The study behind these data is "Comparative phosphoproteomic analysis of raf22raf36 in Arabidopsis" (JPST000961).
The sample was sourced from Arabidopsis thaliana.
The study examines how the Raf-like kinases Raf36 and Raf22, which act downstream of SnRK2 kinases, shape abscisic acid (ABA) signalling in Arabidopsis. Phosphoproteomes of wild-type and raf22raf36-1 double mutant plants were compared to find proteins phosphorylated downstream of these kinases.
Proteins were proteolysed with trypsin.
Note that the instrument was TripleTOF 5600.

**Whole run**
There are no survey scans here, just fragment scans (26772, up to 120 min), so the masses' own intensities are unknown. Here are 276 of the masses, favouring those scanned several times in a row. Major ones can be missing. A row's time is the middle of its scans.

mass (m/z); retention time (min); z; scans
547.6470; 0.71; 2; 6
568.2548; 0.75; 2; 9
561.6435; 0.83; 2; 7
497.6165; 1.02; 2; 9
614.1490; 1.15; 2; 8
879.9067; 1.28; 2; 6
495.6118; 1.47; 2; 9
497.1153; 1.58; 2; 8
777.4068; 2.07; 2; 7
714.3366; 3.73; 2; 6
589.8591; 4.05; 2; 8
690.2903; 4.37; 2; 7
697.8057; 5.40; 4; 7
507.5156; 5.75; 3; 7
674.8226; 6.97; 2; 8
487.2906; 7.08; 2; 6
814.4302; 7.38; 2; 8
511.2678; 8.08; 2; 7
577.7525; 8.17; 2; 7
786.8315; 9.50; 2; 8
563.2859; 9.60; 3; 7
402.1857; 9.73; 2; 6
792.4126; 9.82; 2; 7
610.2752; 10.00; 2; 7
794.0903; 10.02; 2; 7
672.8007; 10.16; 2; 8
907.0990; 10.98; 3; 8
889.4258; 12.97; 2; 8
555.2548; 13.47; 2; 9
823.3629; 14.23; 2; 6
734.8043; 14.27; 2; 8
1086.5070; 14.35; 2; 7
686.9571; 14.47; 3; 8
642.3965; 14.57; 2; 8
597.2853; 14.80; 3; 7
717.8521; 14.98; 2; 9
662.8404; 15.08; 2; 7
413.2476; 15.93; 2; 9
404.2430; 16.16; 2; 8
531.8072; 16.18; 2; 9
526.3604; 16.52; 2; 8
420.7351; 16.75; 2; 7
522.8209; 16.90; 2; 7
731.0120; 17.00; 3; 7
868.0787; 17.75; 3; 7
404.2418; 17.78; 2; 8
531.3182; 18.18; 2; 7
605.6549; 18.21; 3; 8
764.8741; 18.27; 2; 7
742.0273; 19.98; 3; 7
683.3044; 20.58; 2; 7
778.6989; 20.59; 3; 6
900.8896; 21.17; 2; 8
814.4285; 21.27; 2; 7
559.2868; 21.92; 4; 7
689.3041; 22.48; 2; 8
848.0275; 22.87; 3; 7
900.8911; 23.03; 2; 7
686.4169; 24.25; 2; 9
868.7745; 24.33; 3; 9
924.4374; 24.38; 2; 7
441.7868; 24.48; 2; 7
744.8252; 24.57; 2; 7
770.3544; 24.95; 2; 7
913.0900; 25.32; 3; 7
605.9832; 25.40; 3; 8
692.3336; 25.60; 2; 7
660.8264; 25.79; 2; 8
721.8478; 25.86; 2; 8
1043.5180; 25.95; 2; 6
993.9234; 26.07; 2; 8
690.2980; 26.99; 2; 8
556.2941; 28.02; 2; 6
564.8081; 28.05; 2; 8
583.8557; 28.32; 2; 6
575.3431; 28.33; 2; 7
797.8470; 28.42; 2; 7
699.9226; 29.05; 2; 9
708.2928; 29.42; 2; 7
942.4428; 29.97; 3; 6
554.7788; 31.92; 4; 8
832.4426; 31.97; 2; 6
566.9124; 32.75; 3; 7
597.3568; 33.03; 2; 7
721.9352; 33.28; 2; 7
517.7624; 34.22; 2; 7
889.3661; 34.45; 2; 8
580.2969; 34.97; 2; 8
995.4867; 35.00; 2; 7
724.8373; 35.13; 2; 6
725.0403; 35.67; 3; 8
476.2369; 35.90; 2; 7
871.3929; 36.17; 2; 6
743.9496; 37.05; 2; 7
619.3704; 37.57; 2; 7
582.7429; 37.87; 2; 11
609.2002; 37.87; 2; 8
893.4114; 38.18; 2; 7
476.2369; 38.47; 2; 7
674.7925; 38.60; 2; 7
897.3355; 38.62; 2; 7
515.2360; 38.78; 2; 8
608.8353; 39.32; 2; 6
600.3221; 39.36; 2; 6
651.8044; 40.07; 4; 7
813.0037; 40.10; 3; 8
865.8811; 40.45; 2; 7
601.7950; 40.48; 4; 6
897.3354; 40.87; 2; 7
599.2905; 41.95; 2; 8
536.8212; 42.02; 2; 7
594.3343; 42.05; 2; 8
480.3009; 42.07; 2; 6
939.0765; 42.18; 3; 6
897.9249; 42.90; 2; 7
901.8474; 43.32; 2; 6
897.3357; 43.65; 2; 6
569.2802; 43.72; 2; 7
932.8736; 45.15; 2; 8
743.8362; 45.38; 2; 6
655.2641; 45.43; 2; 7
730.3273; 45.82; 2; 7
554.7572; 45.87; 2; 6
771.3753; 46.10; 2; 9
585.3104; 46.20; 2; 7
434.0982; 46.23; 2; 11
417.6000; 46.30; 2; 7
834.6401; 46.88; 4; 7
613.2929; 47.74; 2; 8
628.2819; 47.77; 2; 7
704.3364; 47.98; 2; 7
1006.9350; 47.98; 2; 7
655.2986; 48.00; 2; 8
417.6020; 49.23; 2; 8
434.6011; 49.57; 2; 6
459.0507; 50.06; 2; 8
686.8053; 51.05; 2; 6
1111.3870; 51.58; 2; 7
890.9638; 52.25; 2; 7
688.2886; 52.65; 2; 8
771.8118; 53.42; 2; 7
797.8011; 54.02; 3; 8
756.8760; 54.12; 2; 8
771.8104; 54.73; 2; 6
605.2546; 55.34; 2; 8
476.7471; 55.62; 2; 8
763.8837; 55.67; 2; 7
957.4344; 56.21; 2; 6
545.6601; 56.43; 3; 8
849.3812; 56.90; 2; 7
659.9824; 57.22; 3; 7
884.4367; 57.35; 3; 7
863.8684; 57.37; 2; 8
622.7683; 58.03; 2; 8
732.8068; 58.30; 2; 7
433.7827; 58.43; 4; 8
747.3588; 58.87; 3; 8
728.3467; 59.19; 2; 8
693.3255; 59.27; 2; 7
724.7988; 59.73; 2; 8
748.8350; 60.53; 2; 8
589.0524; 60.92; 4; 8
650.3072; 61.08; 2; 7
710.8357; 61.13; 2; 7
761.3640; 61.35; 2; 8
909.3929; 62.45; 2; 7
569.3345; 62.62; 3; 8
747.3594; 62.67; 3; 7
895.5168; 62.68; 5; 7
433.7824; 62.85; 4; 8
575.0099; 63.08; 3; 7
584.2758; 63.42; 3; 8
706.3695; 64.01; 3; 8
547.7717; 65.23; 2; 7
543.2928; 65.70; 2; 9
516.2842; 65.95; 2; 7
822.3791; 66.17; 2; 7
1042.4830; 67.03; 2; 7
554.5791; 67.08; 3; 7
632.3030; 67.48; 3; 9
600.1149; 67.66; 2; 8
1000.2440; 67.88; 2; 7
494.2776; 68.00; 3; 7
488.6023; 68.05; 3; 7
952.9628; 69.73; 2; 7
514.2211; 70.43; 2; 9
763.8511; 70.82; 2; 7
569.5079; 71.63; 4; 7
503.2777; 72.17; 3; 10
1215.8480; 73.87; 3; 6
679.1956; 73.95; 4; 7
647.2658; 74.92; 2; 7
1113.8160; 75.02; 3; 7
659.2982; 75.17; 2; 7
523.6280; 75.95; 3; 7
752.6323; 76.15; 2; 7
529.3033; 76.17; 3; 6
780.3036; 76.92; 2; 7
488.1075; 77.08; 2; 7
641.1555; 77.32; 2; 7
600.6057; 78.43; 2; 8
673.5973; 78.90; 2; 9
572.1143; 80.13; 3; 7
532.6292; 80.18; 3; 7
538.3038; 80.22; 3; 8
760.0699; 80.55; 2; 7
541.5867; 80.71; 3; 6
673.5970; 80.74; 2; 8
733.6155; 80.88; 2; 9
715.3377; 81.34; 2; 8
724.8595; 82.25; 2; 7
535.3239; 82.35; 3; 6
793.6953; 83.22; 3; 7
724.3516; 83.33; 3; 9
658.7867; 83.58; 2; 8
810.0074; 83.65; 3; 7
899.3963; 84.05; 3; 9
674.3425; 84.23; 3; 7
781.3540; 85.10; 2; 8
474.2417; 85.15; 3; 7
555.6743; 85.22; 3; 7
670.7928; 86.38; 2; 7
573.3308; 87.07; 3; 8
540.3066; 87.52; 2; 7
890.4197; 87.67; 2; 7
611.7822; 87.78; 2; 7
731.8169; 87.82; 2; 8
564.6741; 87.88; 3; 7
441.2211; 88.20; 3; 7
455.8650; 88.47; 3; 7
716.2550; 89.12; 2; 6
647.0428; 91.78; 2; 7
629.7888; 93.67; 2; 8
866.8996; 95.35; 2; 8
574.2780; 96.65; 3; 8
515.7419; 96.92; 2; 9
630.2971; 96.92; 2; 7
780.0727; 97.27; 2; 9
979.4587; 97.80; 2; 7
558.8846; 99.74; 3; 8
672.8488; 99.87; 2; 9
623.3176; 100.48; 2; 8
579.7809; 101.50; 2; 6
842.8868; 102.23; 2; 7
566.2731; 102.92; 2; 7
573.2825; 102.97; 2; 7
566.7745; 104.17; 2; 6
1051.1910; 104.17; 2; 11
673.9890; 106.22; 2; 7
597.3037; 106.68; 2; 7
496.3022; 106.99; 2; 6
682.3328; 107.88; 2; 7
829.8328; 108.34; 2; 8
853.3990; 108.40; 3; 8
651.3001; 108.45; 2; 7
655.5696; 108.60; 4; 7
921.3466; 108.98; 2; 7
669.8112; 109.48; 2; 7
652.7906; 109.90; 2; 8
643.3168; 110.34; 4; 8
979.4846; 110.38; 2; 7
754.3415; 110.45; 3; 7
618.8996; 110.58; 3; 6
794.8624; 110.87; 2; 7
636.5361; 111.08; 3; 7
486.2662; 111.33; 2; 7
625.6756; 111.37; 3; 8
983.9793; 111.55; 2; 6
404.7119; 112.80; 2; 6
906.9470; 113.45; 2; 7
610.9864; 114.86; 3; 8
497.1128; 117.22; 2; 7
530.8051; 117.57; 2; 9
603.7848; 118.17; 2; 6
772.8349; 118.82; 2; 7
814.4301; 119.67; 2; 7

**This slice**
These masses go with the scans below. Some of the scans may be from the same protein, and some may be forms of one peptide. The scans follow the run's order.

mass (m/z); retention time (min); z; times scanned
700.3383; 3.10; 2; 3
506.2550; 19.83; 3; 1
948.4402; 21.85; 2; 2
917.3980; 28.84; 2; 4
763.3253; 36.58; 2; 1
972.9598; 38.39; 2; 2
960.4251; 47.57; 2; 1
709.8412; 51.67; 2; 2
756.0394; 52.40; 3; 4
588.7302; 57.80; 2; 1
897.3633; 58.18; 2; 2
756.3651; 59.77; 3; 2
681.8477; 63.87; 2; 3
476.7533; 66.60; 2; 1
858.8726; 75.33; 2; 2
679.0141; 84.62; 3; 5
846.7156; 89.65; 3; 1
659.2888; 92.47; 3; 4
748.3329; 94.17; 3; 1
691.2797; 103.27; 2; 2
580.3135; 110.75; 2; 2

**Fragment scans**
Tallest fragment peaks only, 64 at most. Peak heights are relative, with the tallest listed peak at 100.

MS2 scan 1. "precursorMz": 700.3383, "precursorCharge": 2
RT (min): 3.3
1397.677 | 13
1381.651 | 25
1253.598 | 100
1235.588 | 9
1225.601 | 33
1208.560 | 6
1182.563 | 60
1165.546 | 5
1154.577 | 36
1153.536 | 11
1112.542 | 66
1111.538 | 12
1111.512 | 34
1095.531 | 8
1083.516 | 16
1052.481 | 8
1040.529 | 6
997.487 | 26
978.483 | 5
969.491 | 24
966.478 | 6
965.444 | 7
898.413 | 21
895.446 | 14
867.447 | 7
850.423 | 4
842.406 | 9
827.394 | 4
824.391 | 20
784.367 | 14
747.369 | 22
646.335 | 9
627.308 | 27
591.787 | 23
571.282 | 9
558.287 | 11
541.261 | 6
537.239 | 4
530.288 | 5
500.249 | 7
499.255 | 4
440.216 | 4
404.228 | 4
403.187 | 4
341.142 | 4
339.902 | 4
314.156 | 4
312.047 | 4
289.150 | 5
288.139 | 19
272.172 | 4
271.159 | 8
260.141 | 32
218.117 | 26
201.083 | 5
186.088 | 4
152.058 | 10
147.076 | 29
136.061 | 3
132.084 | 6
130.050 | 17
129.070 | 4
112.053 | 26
Sequence: TWGGRPENVNAAQ
Probability: 99%
Competing matches: nothing close
Protein: Fructose-bisphosphate aldolase 2, chloroplastic (FBA2, Q944G9)
Explained peaks: y1-NH3 at 130.05; y1 at 147.08; int NA at 186.09; y2-NH3 at 201.08; y2 at 218.12; a2 at 260.14; b2 at 288.14; y3 at 289.15; y4 at 403.19; int PENV at 440.22; b9++ at 499.26; a5 at 530.29; b5-NH3 at 541.26; b5 at 558.29; b11++ at 591.79; b12++ at 627.31; b7 at 784.37; y8-H2O at 824.39; y8 at 842.41; b8 at 898.41; a9 at 969.49; b9 at 997.49; y11-NH3 at 1095.53; b10 at 1111.54; y11 at 1112.54; a11 at 1154.58; b11-NH3 at 1165.55; b11 at 1182.56; a12 at 1225.60; b12-H2O at 1235.59; b12 at 1253.60

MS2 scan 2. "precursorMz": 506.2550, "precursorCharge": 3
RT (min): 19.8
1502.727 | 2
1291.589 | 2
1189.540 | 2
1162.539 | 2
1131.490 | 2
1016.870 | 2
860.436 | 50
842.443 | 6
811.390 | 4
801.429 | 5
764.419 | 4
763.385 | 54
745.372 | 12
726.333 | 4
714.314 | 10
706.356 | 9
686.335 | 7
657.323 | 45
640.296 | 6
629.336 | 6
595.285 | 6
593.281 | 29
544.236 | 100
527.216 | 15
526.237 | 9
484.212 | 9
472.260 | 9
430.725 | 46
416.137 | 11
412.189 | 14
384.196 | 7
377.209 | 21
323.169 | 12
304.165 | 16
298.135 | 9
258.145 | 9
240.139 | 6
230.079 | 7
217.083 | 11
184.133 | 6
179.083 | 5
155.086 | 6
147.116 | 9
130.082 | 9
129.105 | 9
Sequence: KGENDLPGLTDTEK
Probability: 99%
Competing matches: nothing close
Protein: Small ribosomal subunit protein eS6z (RPS6A, O48549)
Explained peaks: y1 at 147.12; int TD at 217.08; int ND at 230.08; y2-H2O at 258.15; b3-NH3 at 298.14; y3 at 377.21; b4-NH3 at 412.19; y8++ at 430.73; b5-NH3 at 527.22; b5 at 544.24; y5 at 593.28; b6-NH3 at 640.30; b6 at 657.32; y6 at 706.36; y7-H2O at 745.37; y7 at 763.39; b8 at 811.39; y8 at 860.44

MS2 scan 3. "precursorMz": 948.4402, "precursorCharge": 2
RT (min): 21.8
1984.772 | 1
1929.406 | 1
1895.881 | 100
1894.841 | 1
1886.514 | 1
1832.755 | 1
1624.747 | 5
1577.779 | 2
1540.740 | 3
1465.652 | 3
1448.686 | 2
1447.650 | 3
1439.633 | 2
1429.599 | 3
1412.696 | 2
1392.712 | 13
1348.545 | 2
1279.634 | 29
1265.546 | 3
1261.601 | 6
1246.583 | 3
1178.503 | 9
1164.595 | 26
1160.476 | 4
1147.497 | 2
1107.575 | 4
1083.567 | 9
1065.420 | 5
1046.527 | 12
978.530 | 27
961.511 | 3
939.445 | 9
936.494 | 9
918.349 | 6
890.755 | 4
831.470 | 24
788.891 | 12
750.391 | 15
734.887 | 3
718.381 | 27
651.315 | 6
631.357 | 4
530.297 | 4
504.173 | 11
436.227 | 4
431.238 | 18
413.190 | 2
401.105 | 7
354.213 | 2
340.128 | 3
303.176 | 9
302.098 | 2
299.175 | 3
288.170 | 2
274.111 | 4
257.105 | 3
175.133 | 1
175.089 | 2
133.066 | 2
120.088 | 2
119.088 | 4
Sequence: DDAW[Oxidation]LDGEFISTVQQR
Probability: 90%
Competing matches: nothing close
Protein: Malate dehydrogenase 1, cytoplasmic (MDH1, P93819)
Explained peaks: b3 at 302.10; y2 at 303.18; y3 at 431.24; b4 at 504.17; y4 at 530.30; y5 at 631.36; y6 at 718.38; y13-H2O++ at 788.89; y7 at 831.47; b8 at 918.35; precursor-H2O++ at 939.45; y8-NH3 at 961.51; y8 at 978.53; b9 at 1065.42; y9 at 1107.58; b10-H2O at 1160.48; y10 at 1164.60; b10 at 1178.50; y11-H2O at 1261.60; b11 at 1265.55; y11 at 1279.63; y12 at 1392.71; b13-H2O at 1447.65; b13 at 1465.65; y13-NH3 at 1577.78; precursor at 1895.88

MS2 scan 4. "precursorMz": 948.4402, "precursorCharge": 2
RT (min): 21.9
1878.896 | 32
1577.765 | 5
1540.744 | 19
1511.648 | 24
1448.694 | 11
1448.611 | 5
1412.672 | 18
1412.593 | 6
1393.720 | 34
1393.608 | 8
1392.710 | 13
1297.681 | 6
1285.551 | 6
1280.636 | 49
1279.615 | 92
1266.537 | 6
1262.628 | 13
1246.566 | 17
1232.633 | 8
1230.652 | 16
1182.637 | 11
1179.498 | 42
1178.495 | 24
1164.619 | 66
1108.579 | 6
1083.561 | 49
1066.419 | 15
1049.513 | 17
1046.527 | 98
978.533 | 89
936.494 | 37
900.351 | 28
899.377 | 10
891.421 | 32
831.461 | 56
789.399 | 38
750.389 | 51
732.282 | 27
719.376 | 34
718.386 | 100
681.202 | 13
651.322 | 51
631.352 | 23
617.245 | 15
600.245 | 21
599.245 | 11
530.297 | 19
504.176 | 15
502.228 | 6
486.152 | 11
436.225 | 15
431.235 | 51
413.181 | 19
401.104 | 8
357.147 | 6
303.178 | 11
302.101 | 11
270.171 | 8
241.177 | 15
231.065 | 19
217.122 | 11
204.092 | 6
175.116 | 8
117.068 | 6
Same precursor as scan 3 and at about the same time. Shared peaks include scan 3's y4, y5, y6, y7, y8, y10, y11 and y12.
Sequence: DDAW[Oxidation]LDGEFISTVQQR
Probability: 90%
Competing matches: nothing close
Protein: Malate dehydrogenase 1, cytoplasmic (MDH1, P93819)
Explained peaks: y1 at 175.12; b2 at 231.07; b3 at 302.10; y2 at 303.18; y3 at 431.24; int DAW[Oxidation]L at 502.23; b4 at 504.18; y4 at 530.30; b5-H2O at 599.25; b5 at 617.25; y5 at 631.35; y6 at 718.39; b6 at 732.28; y7 at 831.46; b8-H2O at 900.35; y8 at 978.53; y10 at 1164.62; b10 at 1178.50; y11 at 1279.62; y12 at 1392.71; y13-NH3 at 1577.77

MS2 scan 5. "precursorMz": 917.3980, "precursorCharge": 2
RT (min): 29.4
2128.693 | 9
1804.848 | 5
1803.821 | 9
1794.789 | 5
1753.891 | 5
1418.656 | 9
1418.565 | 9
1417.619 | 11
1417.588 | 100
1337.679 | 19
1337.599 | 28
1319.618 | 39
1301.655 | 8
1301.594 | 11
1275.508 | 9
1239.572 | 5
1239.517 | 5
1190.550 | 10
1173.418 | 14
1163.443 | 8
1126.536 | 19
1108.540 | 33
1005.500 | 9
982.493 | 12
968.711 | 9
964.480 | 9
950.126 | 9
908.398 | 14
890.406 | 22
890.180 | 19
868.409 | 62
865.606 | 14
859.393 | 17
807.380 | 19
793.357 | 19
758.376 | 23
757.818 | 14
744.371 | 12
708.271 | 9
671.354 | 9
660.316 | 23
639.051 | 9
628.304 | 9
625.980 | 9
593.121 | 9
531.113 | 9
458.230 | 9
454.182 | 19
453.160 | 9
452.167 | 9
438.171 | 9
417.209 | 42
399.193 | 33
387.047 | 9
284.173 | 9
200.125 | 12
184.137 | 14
Sequence: LIEEVSHSSGS[Phospho]PNPVSD
Probability: 85%
Competing matches: none of these (confidence 15%)
Protein: Probable inactive receptor kinase At3g02880 (At3g02880, Q9M8T0)
Explained peaks: y4-H2O at 399.19; y6 at 628.30; b13-H3PO4++ at 660.32; b6 at 671.35; b14++ at 757.82; b15-H3PO4++ at 758.38; precursor-H3PO4++ at 868.41; precursor-H2O++ at 908.40; b9-H2O at 964.48; b9 at 982.49; b11-H3PO4 at 1108.54; y11 at 1163.44; b13-H3PO4 at 1319.62; b13 at 1417.59

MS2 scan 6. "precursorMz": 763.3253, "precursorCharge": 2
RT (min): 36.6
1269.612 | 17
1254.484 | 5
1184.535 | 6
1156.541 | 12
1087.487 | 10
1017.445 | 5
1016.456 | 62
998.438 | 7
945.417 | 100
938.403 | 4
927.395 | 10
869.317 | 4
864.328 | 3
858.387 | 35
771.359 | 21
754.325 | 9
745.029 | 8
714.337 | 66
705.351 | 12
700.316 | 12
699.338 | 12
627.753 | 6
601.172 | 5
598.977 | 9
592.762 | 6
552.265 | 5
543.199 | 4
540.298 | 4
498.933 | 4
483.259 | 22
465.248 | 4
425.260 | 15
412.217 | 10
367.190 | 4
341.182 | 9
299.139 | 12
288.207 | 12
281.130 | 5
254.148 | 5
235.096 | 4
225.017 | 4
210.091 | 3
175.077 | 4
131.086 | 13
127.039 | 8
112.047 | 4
Sequence: SALS[Phospho]AASSAC[Carbamidomethyl]DHIR
Probability: 98%
Competing matches: nothing close
Protein: Malate dehydrogenase 1, cytoplasmic (MDH1, P93819) (or a close relative)
Explained peaks: b3-H2O at 254.15; y2 at 288.21; b4-H3PO4 at 341.18; b5-H3PO4 at 412.22; y3 at 425.26; b6-H3PO4 at 483.26; y4 at 540.30; y11++ at 627.75; y5 at 700.32; precursor-H3PO4++ at 714.34; precursor-H2O++ at 754.33; y6 at 771.36; y7 at 858.39; y8-H2O at 927.40; y8 at 945.42; y9-H2O at 998.44; y9 at 1016.46; y10 at 1087.49; y11 at 1254.48; y12-H3PO4 at 1269.61

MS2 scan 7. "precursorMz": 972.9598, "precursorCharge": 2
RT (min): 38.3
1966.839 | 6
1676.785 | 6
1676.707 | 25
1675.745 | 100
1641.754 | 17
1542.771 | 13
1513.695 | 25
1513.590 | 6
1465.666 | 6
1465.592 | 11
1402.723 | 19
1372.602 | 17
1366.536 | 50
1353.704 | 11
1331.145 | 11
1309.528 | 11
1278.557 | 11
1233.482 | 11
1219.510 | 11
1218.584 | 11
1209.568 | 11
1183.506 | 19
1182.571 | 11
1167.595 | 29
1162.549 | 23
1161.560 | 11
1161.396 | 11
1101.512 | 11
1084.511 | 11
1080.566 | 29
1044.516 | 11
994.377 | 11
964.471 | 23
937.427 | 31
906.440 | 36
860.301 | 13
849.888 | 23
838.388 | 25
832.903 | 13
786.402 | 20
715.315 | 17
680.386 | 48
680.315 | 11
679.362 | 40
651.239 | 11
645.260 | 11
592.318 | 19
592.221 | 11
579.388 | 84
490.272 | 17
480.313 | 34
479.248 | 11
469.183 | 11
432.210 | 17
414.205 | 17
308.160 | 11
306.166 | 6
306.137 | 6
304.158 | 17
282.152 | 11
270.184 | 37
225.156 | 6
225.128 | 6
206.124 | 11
Sequence: GLVPLVGSNNESWC[Carbamidomethyl]QGLD
Probability: 99%
Competing matches: nothing close
Protein: Fructose-bisphosphate aldolase 2, chloroplastic (FBA2, Q944G9)
Explained peaks: b3 at 270.18; y4-H2O at 414.21; y4 at 432.21; b5 at 480.31; b6 at 579.39; y8 at 994.38; b11 at 1080.57; b12 at 1167.60; y11 at 1309.53; b13 at 1353.70; y12 at 1366.54; y13 at 1465.59; b14 at 1513.70; b15 at 1641.75; y15 at 1675.75

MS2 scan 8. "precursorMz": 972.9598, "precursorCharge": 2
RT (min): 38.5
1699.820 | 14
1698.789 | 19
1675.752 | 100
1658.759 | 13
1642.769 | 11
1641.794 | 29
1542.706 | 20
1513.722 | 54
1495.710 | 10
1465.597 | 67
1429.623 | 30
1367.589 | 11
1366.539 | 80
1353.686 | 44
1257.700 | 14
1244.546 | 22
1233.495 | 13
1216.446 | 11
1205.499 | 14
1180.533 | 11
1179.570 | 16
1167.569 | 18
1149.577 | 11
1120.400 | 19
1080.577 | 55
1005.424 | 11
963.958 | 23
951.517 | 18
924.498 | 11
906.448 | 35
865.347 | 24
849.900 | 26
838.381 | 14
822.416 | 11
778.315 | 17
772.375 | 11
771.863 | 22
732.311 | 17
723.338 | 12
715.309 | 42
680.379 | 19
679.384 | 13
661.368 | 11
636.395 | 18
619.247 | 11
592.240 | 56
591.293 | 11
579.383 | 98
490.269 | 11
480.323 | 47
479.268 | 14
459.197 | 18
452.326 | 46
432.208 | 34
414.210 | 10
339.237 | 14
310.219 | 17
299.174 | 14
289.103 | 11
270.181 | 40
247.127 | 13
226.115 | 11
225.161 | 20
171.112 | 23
The same precursor as scan 7 and at about the same time. Shared peaks include scan 7's b6, b11, b13, b14, y4, y12, y13 and y15.
Sequence: GLVPLVGSNNESWC[Carbamidomethyl]QGLD
Probability: 99%
Competing matches: nothing close
Protein: Fructose-bisphosphate aldolase 2, chloroplastic (FBA2, Q944G9)
Explained peaks: b2 at 171.11; y2 at 247.13; b3 at 270.18; y4 at 432.21; b5 at 480.32; b6 at 579.38; y5 at 592.24; b7 at 636.40; y6 at 778.32; y7 at 865.35; b10 at 951.52; precursor-H2O++ at 963.96; b11 at 1080.58; b12-H2O at 1149.58; b13 at 1353.69; y12 at 1366.54; y13 at 1465.60; b14-H2O at 1495.71; b14 at 1513.72; b15 at 1641.79; y15 at 1675.75; b16 at 1698.79

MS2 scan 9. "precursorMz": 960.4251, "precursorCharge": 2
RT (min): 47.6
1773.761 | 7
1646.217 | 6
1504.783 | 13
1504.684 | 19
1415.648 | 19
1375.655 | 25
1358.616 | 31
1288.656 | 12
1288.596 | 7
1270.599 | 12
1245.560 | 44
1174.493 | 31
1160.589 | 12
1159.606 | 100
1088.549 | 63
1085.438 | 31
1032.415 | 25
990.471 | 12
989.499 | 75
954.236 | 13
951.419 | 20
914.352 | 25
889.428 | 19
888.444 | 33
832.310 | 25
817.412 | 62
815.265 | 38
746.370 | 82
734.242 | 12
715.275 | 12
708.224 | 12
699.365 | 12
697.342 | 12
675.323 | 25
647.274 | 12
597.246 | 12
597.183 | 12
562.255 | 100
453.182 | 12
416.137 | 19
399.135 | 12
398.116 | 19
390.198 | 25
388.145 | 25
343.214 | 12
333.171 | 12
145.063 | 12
Sequence: DNGEESEAVTAAAIGDGGEK
Probability: 99%
Competing matches: nothing close
Protein: hypothetical protein (At4g37300, A0A7G2F438)
Explained peaks: y3 at 333.17; a4 at 388.15; y4 at 390.20; b4 at 416.14; y6 at 562.26; y7 at 675.32; y8 at 746.37; b8-NH3 at 815.27; y9 at 817.41; b8 at 832.31; y10 at 888.44; b9-NH3 at 914.35; precursor-H2O++ at 951.42; y11 at 989.50; b10 at 1032.42; b11-H2O at 1085.44; y12 at 1088.55; y13 at 1159.61; b12 at 1174.49; y14 at 1288.66; b14 at 1358.62; y15 at 1375.66; b15 at 1415.65; y16 at 1504.68; b19 at 1773.76

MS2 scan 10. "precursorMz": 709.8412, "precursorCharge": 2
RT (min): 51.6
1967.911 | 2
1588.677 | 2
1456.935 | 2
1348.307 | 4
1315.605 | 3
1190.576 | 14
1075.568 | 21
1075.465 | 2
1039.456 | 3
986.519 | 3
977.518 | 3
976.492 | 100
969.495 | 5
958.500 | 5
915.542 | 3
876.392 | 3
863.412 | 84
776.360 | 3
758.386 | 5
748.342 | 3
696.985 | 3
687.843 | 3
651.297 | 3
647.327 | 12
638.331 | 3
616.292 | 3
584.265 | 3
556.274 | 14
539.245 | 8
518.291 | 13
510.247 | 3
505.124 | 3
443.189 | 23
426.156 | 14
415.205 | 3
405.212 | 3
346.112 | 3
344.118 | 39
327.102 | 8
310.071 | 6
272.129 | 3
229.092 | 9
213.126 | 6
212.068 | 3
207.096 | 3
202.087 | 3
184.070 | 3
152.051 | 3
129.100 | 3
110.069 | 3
Sequence: NNDVISEEITER
Probability: 99%
Competing matches: nothing close
Protein: Nucleosome assembly protein 1;3 (NAP1;3, Q94K07)
Explained peaks: b2-NH3 at 212.07; b2 at 229.09; b3 at 344.12; y3 at 405.21; b4-NH3 at 426.16; b4 at 443.19; y4 at 518.29; b5-NH3 at 539.25; b5 at 556.27; y5 at 647.33; y7 at 863.41; y8-H2O at 958.50; y8 at 976.49; y9 at 1075.57; y10 at 1190.58

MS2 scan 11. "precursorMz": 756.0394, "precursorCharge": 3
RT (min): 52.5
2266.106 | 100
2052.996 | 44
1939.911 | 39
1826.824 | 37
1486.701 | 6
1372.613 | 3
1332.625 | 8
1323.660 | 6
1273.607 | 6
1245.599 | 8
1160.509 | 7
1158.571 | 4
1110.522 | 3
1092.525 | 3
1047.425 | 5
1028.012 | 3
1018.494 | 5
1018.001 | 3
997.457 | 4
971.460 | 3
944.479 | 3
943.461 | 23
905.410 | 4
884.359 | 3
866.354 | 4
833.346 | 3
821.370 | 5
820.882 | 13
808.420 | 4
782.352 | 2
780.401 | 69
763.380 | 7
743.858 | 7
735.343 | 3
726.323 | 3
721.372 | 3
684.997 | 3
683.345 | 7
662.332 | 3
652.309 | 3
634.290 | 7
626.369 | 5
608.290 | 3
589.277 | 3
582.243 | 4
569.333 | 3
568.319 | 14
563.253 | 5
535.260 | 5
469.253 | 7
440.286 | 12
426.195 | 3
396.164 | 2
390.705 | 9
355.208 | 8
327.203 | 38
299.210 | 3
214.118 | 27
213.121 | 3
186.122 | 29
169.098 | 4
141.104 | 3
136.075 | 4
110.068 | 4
Sequence: NVIIWGNHSSSQYPDVNHAK
Probability: 99%
Competing matches: nothing close
Protein: Malate dehydrogenase 1, cytoplasmic (MDH1, P93819)
Explained peaks: imm Y at 136.08; a2 at 186.12; b2 at 214.12; a3 at 299.21; b3 at 327.20; y3 at 355.21; y7++ at 390.71; int GNHS at 396.16; b4 at 440.29; y4 at 469.25; y5 at 568.32; b5 at 626.37; b12++ at 662.33; y6 at 683.35; y18+++ at 685.00; y13-H2O++ at 726.32; y13++ at 735.34; b13++ at 743.86; y7-NH3 at 763.38; y7 at 780.40; y15++ at 820.88; y16-NH3++ at 905.41; y8 at 943.46; y18-H2O++ at 1018.00; y18-NH3++ at 1018.49; y10 at 1158.57; y11 at 1245.60; b12 at 1323.66; y12 at 1332.63; b13 at 1486.70; y16 at 1826.82; y17 at 1939.91; y18 at 2053.00; precursor at 2266.11

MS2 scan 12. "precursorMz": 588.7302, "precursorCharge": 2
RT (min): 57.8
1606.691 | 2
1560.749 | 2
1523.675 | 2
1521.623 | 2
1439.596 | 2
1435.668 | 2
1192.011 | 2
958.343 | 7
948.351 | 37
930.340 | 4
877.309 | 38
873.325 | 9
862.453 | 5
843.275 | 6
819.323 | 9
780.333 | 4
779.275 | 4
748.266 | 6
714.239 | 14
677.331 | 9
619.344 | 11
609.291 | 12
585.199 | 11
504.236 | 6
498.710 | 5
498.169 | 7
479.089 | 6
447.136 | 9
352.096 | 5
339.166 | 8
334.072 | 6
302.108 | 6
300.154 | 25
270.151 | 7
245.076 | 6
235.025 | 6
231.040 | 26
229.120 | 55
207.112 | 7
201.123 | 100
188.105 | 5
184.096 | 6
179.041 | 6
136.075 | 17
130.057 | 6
Sequence: DLAYSC[Glutathione]LS
Probability: 90%
Competing matches: nothing close
Protein: Malate dehydrogenase 1, cytoplasmic (MDH1, P93819) (or a close relative)
Explained peaks: imm Y at 136.08; a2 at 201.12; b2 at 229.12; b3 at 300.15; y4 at 714.24; y5 at 877.31; y6-H2O at 930.34; y6 at 948.35; b6 at 958.34

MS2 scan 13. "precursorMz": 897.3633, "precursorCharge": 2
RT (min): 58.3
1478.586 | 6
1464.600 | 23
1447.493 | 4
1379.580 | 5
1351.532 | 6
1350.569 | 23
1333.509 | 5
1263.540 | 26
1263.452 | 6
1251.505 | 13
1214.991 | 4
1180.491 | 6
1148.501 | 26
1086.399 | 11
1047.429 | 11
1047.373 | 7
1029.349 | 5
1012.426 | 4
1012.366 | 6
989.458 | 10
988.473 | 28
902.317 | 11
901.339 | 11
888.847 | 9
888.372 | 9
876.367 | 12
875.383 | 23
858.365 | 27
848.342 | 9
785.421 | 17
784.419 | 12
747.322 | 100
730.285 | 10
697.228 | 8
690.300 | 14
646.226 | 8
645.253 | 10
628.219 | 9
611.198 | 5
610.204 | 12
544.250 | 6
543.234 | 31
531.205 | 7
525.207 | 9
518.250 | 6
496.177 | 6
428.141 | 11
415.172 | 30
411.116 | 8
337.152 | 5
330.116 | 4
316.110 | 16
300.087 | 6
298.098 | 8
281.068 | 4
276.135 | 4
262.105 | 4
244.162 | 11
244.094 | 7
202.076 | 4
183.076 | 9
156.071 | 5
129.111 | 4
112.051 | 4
Sequence: EAENSDC[Carbamidomethyl]LQGFQVC[Carbamidomethyl]H
Probability: 99%
Competing matches: nothing close
Protein: Tubulin beta-4 chain (TUBB4, P24636)
Explained peaks: b2-H2O at 183.08; int EN at 244.09; int FQ at 276.14; y2-H2O at 298.10; y2 at 316.11; y3 at 415.17; b5 at 531.21; y4 at 543.23; b6-H2O at 628.22; b6 at 646.23; y5 at 690.30; y6-NH3 at 730.29; y6 at 747.32; y7-NH3 at 858.37; y7 at 875.38; precursor-H2O++ at 888.37; precursor-NH3++ at 888.85; b8-H2O at 901.34; b8-NH3 at 902.32; y8 at 988.47; b10-H2O at 1086.40; y9 at 1148.50; b11 at 1251.51; y10 at 1263.54; y11-NH3 at 1333.51; y11 at 1350.57; b12 at 1379.58; y12 at 1464.60

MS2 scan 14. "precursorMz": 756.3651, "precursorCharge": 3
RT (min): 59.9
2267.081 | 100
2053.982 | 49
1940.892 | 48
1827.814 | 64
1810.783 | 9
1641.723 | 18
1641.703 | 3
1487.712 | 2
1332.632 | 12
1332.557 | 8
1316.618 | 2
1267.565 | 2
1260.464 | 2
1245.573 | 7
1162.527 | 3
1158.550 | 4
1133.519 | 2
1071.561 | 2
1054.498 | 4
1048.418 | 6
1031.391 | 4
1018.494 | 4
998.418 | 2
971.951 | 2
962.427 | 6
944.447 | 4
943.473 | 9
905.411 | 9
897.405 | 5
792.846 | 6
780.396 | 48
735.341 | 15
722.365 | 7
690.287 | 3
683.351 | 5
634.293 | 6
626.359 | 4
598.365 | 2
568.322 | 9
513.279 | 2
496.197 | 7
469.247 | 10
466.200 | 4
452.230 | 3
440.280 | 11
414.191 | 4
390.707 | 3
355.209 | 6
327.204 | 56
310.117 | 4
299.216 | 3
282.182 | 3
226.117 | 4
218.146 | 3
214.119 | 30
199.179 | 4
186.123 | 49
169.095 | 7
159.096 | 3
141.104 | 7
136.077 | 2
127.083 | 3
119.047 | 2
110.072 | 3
Compared with scan 11, this peptide measures about 0.98 Da heavier. Shared peaks include scan 11's y6, y7, y7++, y8, y10, y11, y12 and y13++. Moved by the same mass: scan 11's y16 to 1827.81, y17 to 1940.89, y18 to 2053.98.
Sequence: NVIIWGN[Deamidated]HSSSQYPDVNHAK
Probability: 99%
Competing matches: nothing close
Protein: Malate dehydrogenase 1, cytoplasmic (MDH1, P93819)
Explained peaks: imm H at 110.07; imm Y at 136.08; a2 at 186.12; b2 at 214.12; y2 at 218.15; int GN[Deamidated]H at 310.12; b3 at 327.20; y3 at 355.21; y7++ at 390.71; b4 at 440.28; y4-NH3 at 452.23; y4 at 469.25; int WGN[Deamidated]H at 496.20; y5 at 568.32; b5 at 626.36; int PDVNHA at 634.29; y6 at 683.35; y13++ at 735.34; y7 at 780.40; y14++ at 792.85; y16-H2O++ at 905.41; y8 at 943.47; y17-NH3++ at 962.43; y18-H2O++ at 1018.49; y9-NH3 at 1054.50; y10 at 1158.55; y11 at 1245.57; y12 at 1332.63; b13 at 1487.71; y15 at 1641.72; y16-NH3 at 1810.78; y16 at 1827.81; y17 at 1940.89; y18 at 2053.98; precursor at 2267.08

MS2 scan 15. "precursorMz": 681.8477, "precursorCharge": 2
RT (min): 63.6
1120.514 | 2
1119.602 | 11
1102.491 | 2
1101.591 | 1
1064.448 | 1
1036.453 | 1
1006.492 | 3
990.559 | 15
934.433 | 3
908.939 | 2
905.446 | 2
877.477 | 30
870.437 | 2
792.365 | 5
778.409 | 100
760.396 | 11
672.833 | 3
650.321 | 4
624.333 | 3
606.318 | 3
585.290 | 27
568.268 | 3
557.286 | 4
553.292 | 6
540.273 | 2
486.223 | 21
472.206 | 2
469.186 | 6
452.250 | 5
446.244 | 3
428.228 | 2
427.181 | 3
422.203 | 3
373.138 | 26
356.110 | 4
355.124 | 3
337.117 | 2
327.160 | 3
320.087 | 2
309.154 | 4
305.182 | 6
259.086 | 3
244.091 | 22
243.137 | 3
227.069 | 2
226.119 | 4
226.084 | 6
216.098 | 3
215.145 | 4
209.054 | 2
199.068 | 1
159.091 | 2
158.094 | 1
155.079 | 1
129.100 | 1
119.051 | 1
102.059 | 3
Sequence: NEELVPGATFTGK
Probability: 99%
Competing matches: nothing close
Protein: Polyprotein of EF-Ts, chloroplastic (PETs, Q9SZD6)
Explained peaks: a2 at 216.10; b2-H2O at 226.08; int PGA at 226.12; b2-NH3 at 227.07; b2 at 244.09; y3 at 305.18; b3-H2O at 355.12; b3-NH3 at 356.11; b3 at 373.14; y4 at 452.25; b4-NH3 at 469.19; b4 at 486.22; y5 at 553.29; b5-NH3 at 568.27; b5 at 585.29; y6-H2O at 606.32; y6 at 624.33; precursor-H2O++ at 672.83; y8-H2O at 760.40; y8 at 778.41; y9 at 877.48; y10 at 990.56; y11-H2O at 1101.59; y11 at 1119.60

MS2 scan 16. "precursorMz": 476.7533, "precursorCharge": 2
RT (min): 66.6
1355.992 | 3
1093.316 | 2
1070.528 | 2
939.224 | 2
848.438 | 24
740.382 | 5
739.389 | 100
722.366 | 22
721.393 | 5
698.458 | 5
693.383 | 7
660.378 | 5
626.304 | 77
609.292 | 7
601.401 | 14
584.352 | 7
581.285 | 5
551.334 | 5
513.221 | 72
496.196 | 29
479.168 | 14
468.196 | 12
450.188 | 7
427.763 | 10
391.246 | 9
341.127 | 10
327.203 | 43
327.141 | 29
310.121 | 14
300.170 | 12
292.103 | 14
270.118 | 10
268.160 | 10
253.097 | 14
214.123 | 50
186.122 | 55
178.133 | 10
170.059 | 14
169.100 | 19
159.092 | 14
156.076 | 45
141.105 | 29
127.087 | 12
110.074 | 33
Relative to scan 11, this peptide measures about 1313.60 Da lighter. Shared peaks include that scan's b3. Shifted by that mass: that scan's y16 to 513.22 (y4 here), y17 to 626.30 (y5 here), y18 to 739.39 (y6 here).
Sequence: NVIIWGNH
Probability: 99%
Competing matches: nothing close
Protein: Malate dehydrogenase 1, cytoplasmic (MDH1, P93819) (or a close relative)
Explained peaks: y1 at 156.08; imm W at 159.09; a2 at 186.12; y2 at 270.12; int IW at 300.17; y3 at 327.14; b3 at 327.20; y4-NH3 at 496.20; y4 at 513.22; y5 at 626.30; y6-NH3 at 722.37; y6 at 739.39

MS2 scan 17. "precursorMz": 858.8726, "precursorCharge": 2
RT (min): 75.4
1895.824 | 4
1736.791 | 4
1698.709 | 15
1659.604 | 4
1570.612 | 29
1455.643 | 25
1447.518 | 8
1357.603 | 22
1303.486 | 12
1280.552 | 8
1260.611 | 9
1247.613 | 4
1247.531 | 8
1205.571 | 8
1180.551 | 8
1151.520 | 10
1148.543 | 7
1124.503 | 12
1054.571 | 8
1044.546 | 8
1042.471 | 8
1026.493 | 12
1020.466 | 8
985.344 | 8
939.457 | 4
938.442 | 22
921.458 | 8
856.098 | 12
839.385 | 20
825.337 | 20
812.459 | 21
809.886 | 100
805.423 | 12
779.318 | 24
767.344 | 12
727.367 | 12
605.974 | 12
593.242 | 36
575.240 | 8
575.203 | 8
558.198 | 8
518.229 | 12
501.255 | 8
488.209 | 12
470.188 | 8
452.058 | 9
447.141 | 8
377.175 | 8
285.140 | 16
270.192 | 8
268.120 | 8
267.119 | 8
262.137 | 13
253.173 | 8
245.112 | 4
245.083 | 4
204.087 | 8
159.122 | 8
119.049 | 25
Sequence: IRS[Phospho]EMQIWSEDDK
Probability: 99%
Competing matches: nothing close
Protein: Sucrose-phosphate synthase 4 (SPS4, F4JLK2)
Explained peaks: y2-NH3 at 245.11; y2 at 262.14; b2 at 270.19; y5-H2O at 575.24; y5 at 593.24; b6-H3PO4 at 727.37; y6 at 779.32; precursor-H3PO4++ at 809.89; b6 at 825.34; y8 at 1020.47; b8 at 1124.50; y9 at 1151.52; y10 at 1280.55; b11-H3PO4 at 1357.60; y11 at 1447.52; b12 at 1570.61

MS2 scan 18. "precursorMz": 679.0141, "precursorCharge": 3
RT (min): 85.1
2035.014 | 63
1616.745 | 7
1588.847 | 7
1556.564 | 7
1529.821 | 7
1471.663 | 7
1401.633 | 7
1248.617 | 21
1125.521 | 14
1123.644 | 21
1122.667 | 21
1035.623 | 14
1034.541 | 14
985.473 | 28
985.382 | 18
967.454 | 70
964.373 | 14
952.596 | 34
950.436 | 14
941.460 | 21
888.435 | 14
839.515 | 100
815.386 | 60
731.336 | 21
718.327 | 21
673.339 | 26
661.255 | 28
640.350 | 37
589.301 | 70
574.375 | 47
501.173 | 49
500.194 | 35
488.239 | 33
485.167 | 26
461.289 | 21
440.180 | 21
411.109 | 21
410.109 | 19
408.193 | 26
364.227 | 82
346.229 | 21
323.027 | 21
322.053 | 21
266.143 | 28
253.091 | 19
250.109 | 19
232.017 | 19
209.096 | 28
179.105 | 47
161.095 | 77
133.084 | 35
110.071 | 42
Sequence: LIHPLPPAITS[Phospho]PETSPER
Probability: 80%
Competing matches: LIHPLPPAIT[Phospho]SPETSPER (confidence 10%)
Protein: Serine/threonine-protein phosphatase BSL3 (BSL3, Q9SHS7)
Explained peaks under the best match: imm H at 110.07; b3-H2O at 346.23; y7++ at 408.19; b4 at 461.29; y4 at 488.24; b5 at 574.38; y5 at 589.30; precursor-NH3+++ at 673.34; y6 at 718.33; y13++ at 731.34; y7 at 815.39; b8 at 839.52; b9 at 952.60; y8-H2O at 964.37; y9-H3PO4 at 985.47; b10-H2O at 1035.62; b11-H3PO4 at 1122.67; precursor at 2035.01

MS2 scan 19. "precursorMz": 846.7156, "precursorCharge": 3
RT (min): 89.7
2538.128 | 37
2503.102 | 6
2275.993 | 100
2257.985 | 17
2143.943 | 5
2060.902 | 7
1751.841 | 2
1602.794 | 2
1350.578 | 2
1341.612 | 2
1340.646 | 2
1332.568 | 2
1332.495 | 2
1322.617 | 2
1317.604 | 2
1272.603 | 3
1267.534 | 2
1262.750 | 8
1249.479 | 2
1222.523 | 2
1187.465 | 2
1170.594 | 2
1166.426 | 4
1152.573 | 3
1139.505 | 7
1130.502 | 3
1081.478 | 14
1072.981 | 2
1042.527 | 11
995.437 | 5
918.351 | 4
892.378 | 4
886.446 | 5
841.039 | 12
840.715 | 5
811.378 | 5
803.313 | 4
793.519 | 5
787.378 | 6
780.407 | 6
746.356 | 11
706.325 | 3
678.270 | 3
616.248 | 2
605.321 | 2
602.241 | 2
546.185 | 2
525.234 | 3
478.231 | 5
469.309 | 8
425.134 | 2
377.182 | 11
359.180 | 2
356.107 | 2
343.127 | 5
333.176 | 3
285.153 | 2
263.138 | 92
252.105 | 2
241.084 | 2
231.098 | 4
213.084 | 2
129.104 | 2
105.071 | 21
Sequence: EEDDGKFDETTTQGVVHTATNPF
Probability: 90%
Competing matches: nothing close
Protein: Polyprotein of EF-Ts, chloroplastic (PETs, Q9SZD6)
Explained peaks: a2 at 231.10; b2-H2O at 241.08; y2 at 263.14; b3-H2O at 356.11; y3 at 377.18; y4 at 478.23; y7 at 787.38; b7-H2O at 803.31; precursor-H2O+++ at 840.72; precursor-NH3+++ at 841.04; y8 at 886.45; b8-H2O at 918.35; b18++ at 995.44; y10 at 1042.53; b20-NH3++ at 1072.98; b20++ at 1081.48; y11-H2O at 1152.57; b10 at 1166.43; y11 at 1170.59; b11-H2O at 1249.48; y15 at 1602.79; b19 at 2060.90; b20-H2O at 2143.94; b21-H2O at 2257.99; b21 at 2275.99; precursor at 2538.13

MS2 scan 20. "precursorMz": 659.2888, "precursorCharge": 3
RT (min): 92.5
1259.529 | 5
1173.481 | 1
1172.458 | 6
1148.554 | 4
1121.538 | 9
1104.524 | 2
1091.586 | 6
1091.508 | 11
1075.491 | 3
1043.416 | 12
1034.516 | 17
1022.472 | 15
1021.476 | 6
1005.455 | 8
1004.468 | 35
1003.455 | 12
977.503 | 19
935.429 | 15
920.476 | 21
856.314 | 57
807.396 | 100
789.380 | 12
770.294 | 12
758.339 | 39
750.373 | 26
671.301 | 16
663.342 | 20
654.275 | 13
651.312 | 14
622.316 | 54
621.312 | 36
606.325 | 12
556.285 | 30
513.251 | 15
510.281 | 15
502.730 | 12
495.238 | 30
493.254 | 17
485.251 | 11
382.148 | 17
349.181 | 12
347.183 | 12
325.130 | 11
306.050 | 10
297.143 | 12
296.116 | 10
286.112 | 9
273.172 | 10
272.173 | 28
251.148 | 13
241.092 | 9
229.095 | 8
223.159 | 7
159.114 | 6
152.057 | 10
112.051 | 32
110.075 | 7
Sequence: HLNQQPSESVSDSQS[Phospho]PR
Probability: 90%
Competing matches: HLNQQPSESVSDS[Phospho]QSPR (confidence 10%)
Protein: BSD domain-containing protein (C24_LOCUS26746, A0A5S9YII7)
Explained peaks under the best match: a2 at 223.16; b2 at 251.15; y2 at 272.17; b3-H2O at 347.18; b4 at 493.25; b9-NH3++ at 502.73; y5-H3PO4 at 556.29; b5 at 621.31; y6-H3PO4 at 671.30; y7-H3PO4 at 758.34; y7 at 856.31; b9-H2O at 1003.46; b9 at 1021.48

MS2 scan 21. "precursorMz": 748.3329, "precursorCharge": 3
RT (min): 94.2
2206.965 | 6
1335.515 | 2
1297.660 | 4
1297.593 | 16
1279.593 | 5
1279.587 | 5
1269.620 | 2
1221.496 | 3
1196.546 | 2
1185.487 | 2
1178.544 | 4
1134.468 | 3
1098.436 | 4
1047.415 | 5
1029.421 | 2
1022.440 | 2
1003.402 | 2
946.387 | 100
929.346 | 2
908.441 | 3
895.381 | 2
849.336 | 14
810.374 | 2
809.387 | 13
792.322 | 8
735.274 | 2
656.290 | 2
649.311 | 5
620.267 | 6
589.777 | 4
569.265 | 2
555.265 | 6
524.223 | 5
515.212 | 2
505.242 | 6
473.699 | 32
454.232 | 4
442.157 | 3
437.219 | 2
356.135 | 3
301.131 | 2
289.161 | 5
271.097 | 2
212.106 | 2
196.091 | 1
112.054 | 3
Sequence: KNPNPEEVNSSTPGGDDSENR
Probability: 99%
Competing matches: nothing close
Protein: B3 domain-containing protein REM19 (REM19, Q9XIB5)
Explained peaks: y2 at 289.16; b4-NH3 at 437.22; int PGGDD at 442.16; y9++ at 473.70; y4 at 505.24; y10-H2O++ at 515.21; y10++ at 524.22; b10++ at 555.27; b11-H2O++ at 589.78; y5 at 620.27; b12++ at 649.31; int PEEVNS at 656.29; y7 at 792.32; b7 at 809.39; y8 at 849.34; y17++ at 895.38; b8 at 908.44; y9-NH3 at 929.35; y9 at 946.39; y10-H2O at 1029.42; y10 at 1047.42; y11 at 1134.47; b11-H2O at 1178.54; b11 at 1196.55; y12 at 1221.50; b12-H2O at 1279.59; b12 at 1297.59; y13 at 1335.52

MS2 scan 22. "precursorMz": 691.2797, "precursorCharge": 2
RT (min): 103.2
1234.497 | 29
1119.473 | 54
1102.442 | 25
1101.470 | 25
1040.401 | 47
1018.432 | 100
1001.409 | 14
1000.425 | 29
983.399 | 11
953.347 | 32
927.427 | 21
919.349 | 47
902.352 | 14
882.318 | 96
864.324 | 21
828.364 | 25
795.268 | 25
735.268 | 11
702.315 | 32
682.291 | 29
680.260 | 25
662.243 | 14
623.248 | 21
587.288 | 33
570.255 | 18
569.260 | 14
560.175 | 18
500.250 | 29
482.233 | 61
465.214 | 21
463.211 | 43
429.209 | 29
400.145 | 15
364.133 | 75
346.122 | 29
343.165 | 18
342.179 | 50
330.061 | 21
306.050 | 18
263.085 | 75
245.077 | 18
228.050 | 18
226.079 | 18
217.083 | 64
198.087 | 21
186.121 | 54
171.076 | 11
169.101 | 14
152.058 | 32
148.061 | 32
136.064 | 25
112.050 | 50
Sequence: NVQSASDGC[Carbamidomethyl]VTDE
Probability: 99%
Competing matches: nothing close
Protein: Dihydroxy-acid dehydratase, chloroplastic (DHAD, Q9LIR4)
Explained peaks: y1 at 148.06; a2 at 186.12; int TD at 217.08; y2-H2O at 245.08; y2 at 263.09; b3 at 342.18; y3-H2O at 346.12; y3 at 364.13; b4 at 429.21; y4 at 463.21; b5-H2O at 482.23; b5 at 500.25; b6-H2O at 569.26; b6-NH3 at 570.26; b6 at 587.29; y6-H2O at 662.24; y6 at 680.26; b7 at 702.32; y7 at 795.27; y8 at 882.32; b9 at 919.35; y9 at 953.35; b10-H2O at 1000.43; b10-NH3 at 1001.41; b10 at 1018.43; y10 at 1040.40; b11-H2O at 1101.47; b11-NH3 at 1102.44; b11 at 1119.47; b12 at 1234.50

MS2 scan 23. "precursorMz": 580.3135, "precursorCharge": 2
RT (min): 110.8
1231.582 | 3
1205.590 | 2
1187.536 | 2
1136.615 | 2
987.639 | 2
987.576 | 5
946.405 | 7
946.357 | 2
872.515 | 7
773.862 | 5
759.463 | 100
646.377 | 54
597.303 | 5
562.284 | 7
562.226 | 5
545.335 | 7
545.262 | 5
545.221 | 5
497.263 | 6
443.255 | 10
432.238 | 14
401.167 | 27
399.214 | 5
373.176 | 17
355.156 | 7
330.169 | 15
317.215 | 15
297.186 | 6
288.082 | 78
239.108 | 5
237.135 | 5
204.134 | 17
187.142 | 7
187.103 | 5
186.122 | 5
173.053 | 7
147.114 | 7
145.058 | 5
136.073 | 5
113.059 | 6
Sequence: N[Deamidated]GDIITIDIGK
Probability: 98%
Competing matches: nothing close
Protein: Dihydroxy-acid dehydratase, chloroplastic (DHAD, Q9LIR4)
Explained peaks: a2 at 145.06; y1 at 147.11; b2 at 173.05; y2-H2O at 186.12; y2 at 204.13; b3 at 288.08; y3 at 317.22; b4 at 401.17; y4 at 432.24; y5 at 545.34; y6 at 646.38; y7 at 759.46; y9 at 987.58

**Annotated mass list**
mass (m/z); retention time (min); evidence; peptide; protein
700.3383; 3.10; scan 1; TWGGRPENVNAAQ; FBA2
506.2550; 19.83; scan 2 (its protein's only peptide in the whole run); KGENDLPGLTDTEK; RPS6A (rests on one peptide)
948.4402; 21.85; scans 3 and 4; DDAW[Oxidation]LDGEFISTVQQR; MDH1
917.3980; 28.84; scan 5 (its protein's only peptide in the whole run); LIEEVSHSSGS[Phospho]PNPVSD; At3g02880 (rests on one peptide)
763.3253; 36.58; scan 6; SALS[Phospho]AASSAC[Carbamidomethyl]DHIR; MDH1 (or a close relative)
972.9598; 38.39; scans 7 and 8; GLVPLVGSNNESWC[Carbamidomethyl]QGLD; FBA2
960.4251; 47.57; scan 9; DNGEESEAVTAAAIGDGGEK; hypothetical protein (A0A7G2F438)
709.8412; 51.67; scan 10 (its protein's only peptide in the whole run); NNDVISEEITER; NAP1;3 (rests on one peptide)
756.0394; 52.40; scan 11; NVIIWGNHSSSQYPDVNHAK; MDH1
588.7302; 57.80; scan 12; DLAYSC[Glutathione]LS; MDH1 (or a close relative)
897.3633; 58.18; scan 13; EAENSDC[Carbamidomethyl]LQGFQVC[Carbamidomethyl]H; TUBB4
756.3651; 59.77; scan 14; NVIIWGN[Deamidated]HSSSQYPDVNHAK; MDH1
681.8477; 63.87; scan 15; NEELVPGATFTGK; PETs
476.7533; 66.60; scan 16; NVIIWGNH; MDH1 (or a close relative)
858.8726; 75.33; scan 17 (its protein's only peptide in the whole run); IRS[Phospho]EMQIWSEDDK; SPS4 (rests on one peptide)
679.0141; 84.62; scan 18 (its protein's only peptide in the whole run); LIHPLPPAITS[Phospho]PETSPER (site uncertain); BSL3 (rests on one peptide)
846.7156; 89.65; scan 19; EEDDGKFDETTTQGVVHTATNPF; PETs
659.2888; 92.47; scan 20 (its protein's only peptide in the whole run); HLNQQPSESVSDSQS[Phospho]PR (site uncertain); BSD domain-containing protein (A0A5S9YII7) (rests on one peptide)
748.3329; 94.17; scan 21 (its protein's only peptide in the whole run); KNPNPEEVNSSTPGGDDSENR; REM19 (rests on one peptide)
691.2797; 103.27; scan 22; NVQSASDGC[Carbamidomethyl]VTDE; DHAD
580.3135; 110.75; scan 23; N[Deamidated]GDIITIDIGK; DHAD

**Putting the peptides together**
- Scans 1, 7 and 8: 2 peptides of Fructose-bisphosphate aldolase 2, chloroplastic (FBA2, Q944G9). These scans cover residues 150-167 and 348-360 of its 398 residues.
- Scans 3, 4, 6, 11, 12, 14 and 16: 5 peptides of Malate dehydrogenase 1, cytoplasmic (MDH1, P93819). These scans cover residues 181-200, 216-231, 243-256 and 325-332 of its 332 residues. 3 of the peptides could also come from a close relative.
- Scans 15 and 19: 2 peptides of Polyprotein of EF-Ts, chloroplastic (PETs, Q9SZD6). These scans cover residues 130-142 and 319-341 of its 953 residues.
- Scans 22 and 23: 2 peptides of Dihydroxy-acid dehydratase, chloroplastic (DHAD, Q9LIR4). These scans cover residues 549-559 and 596-608 of its 608 residues.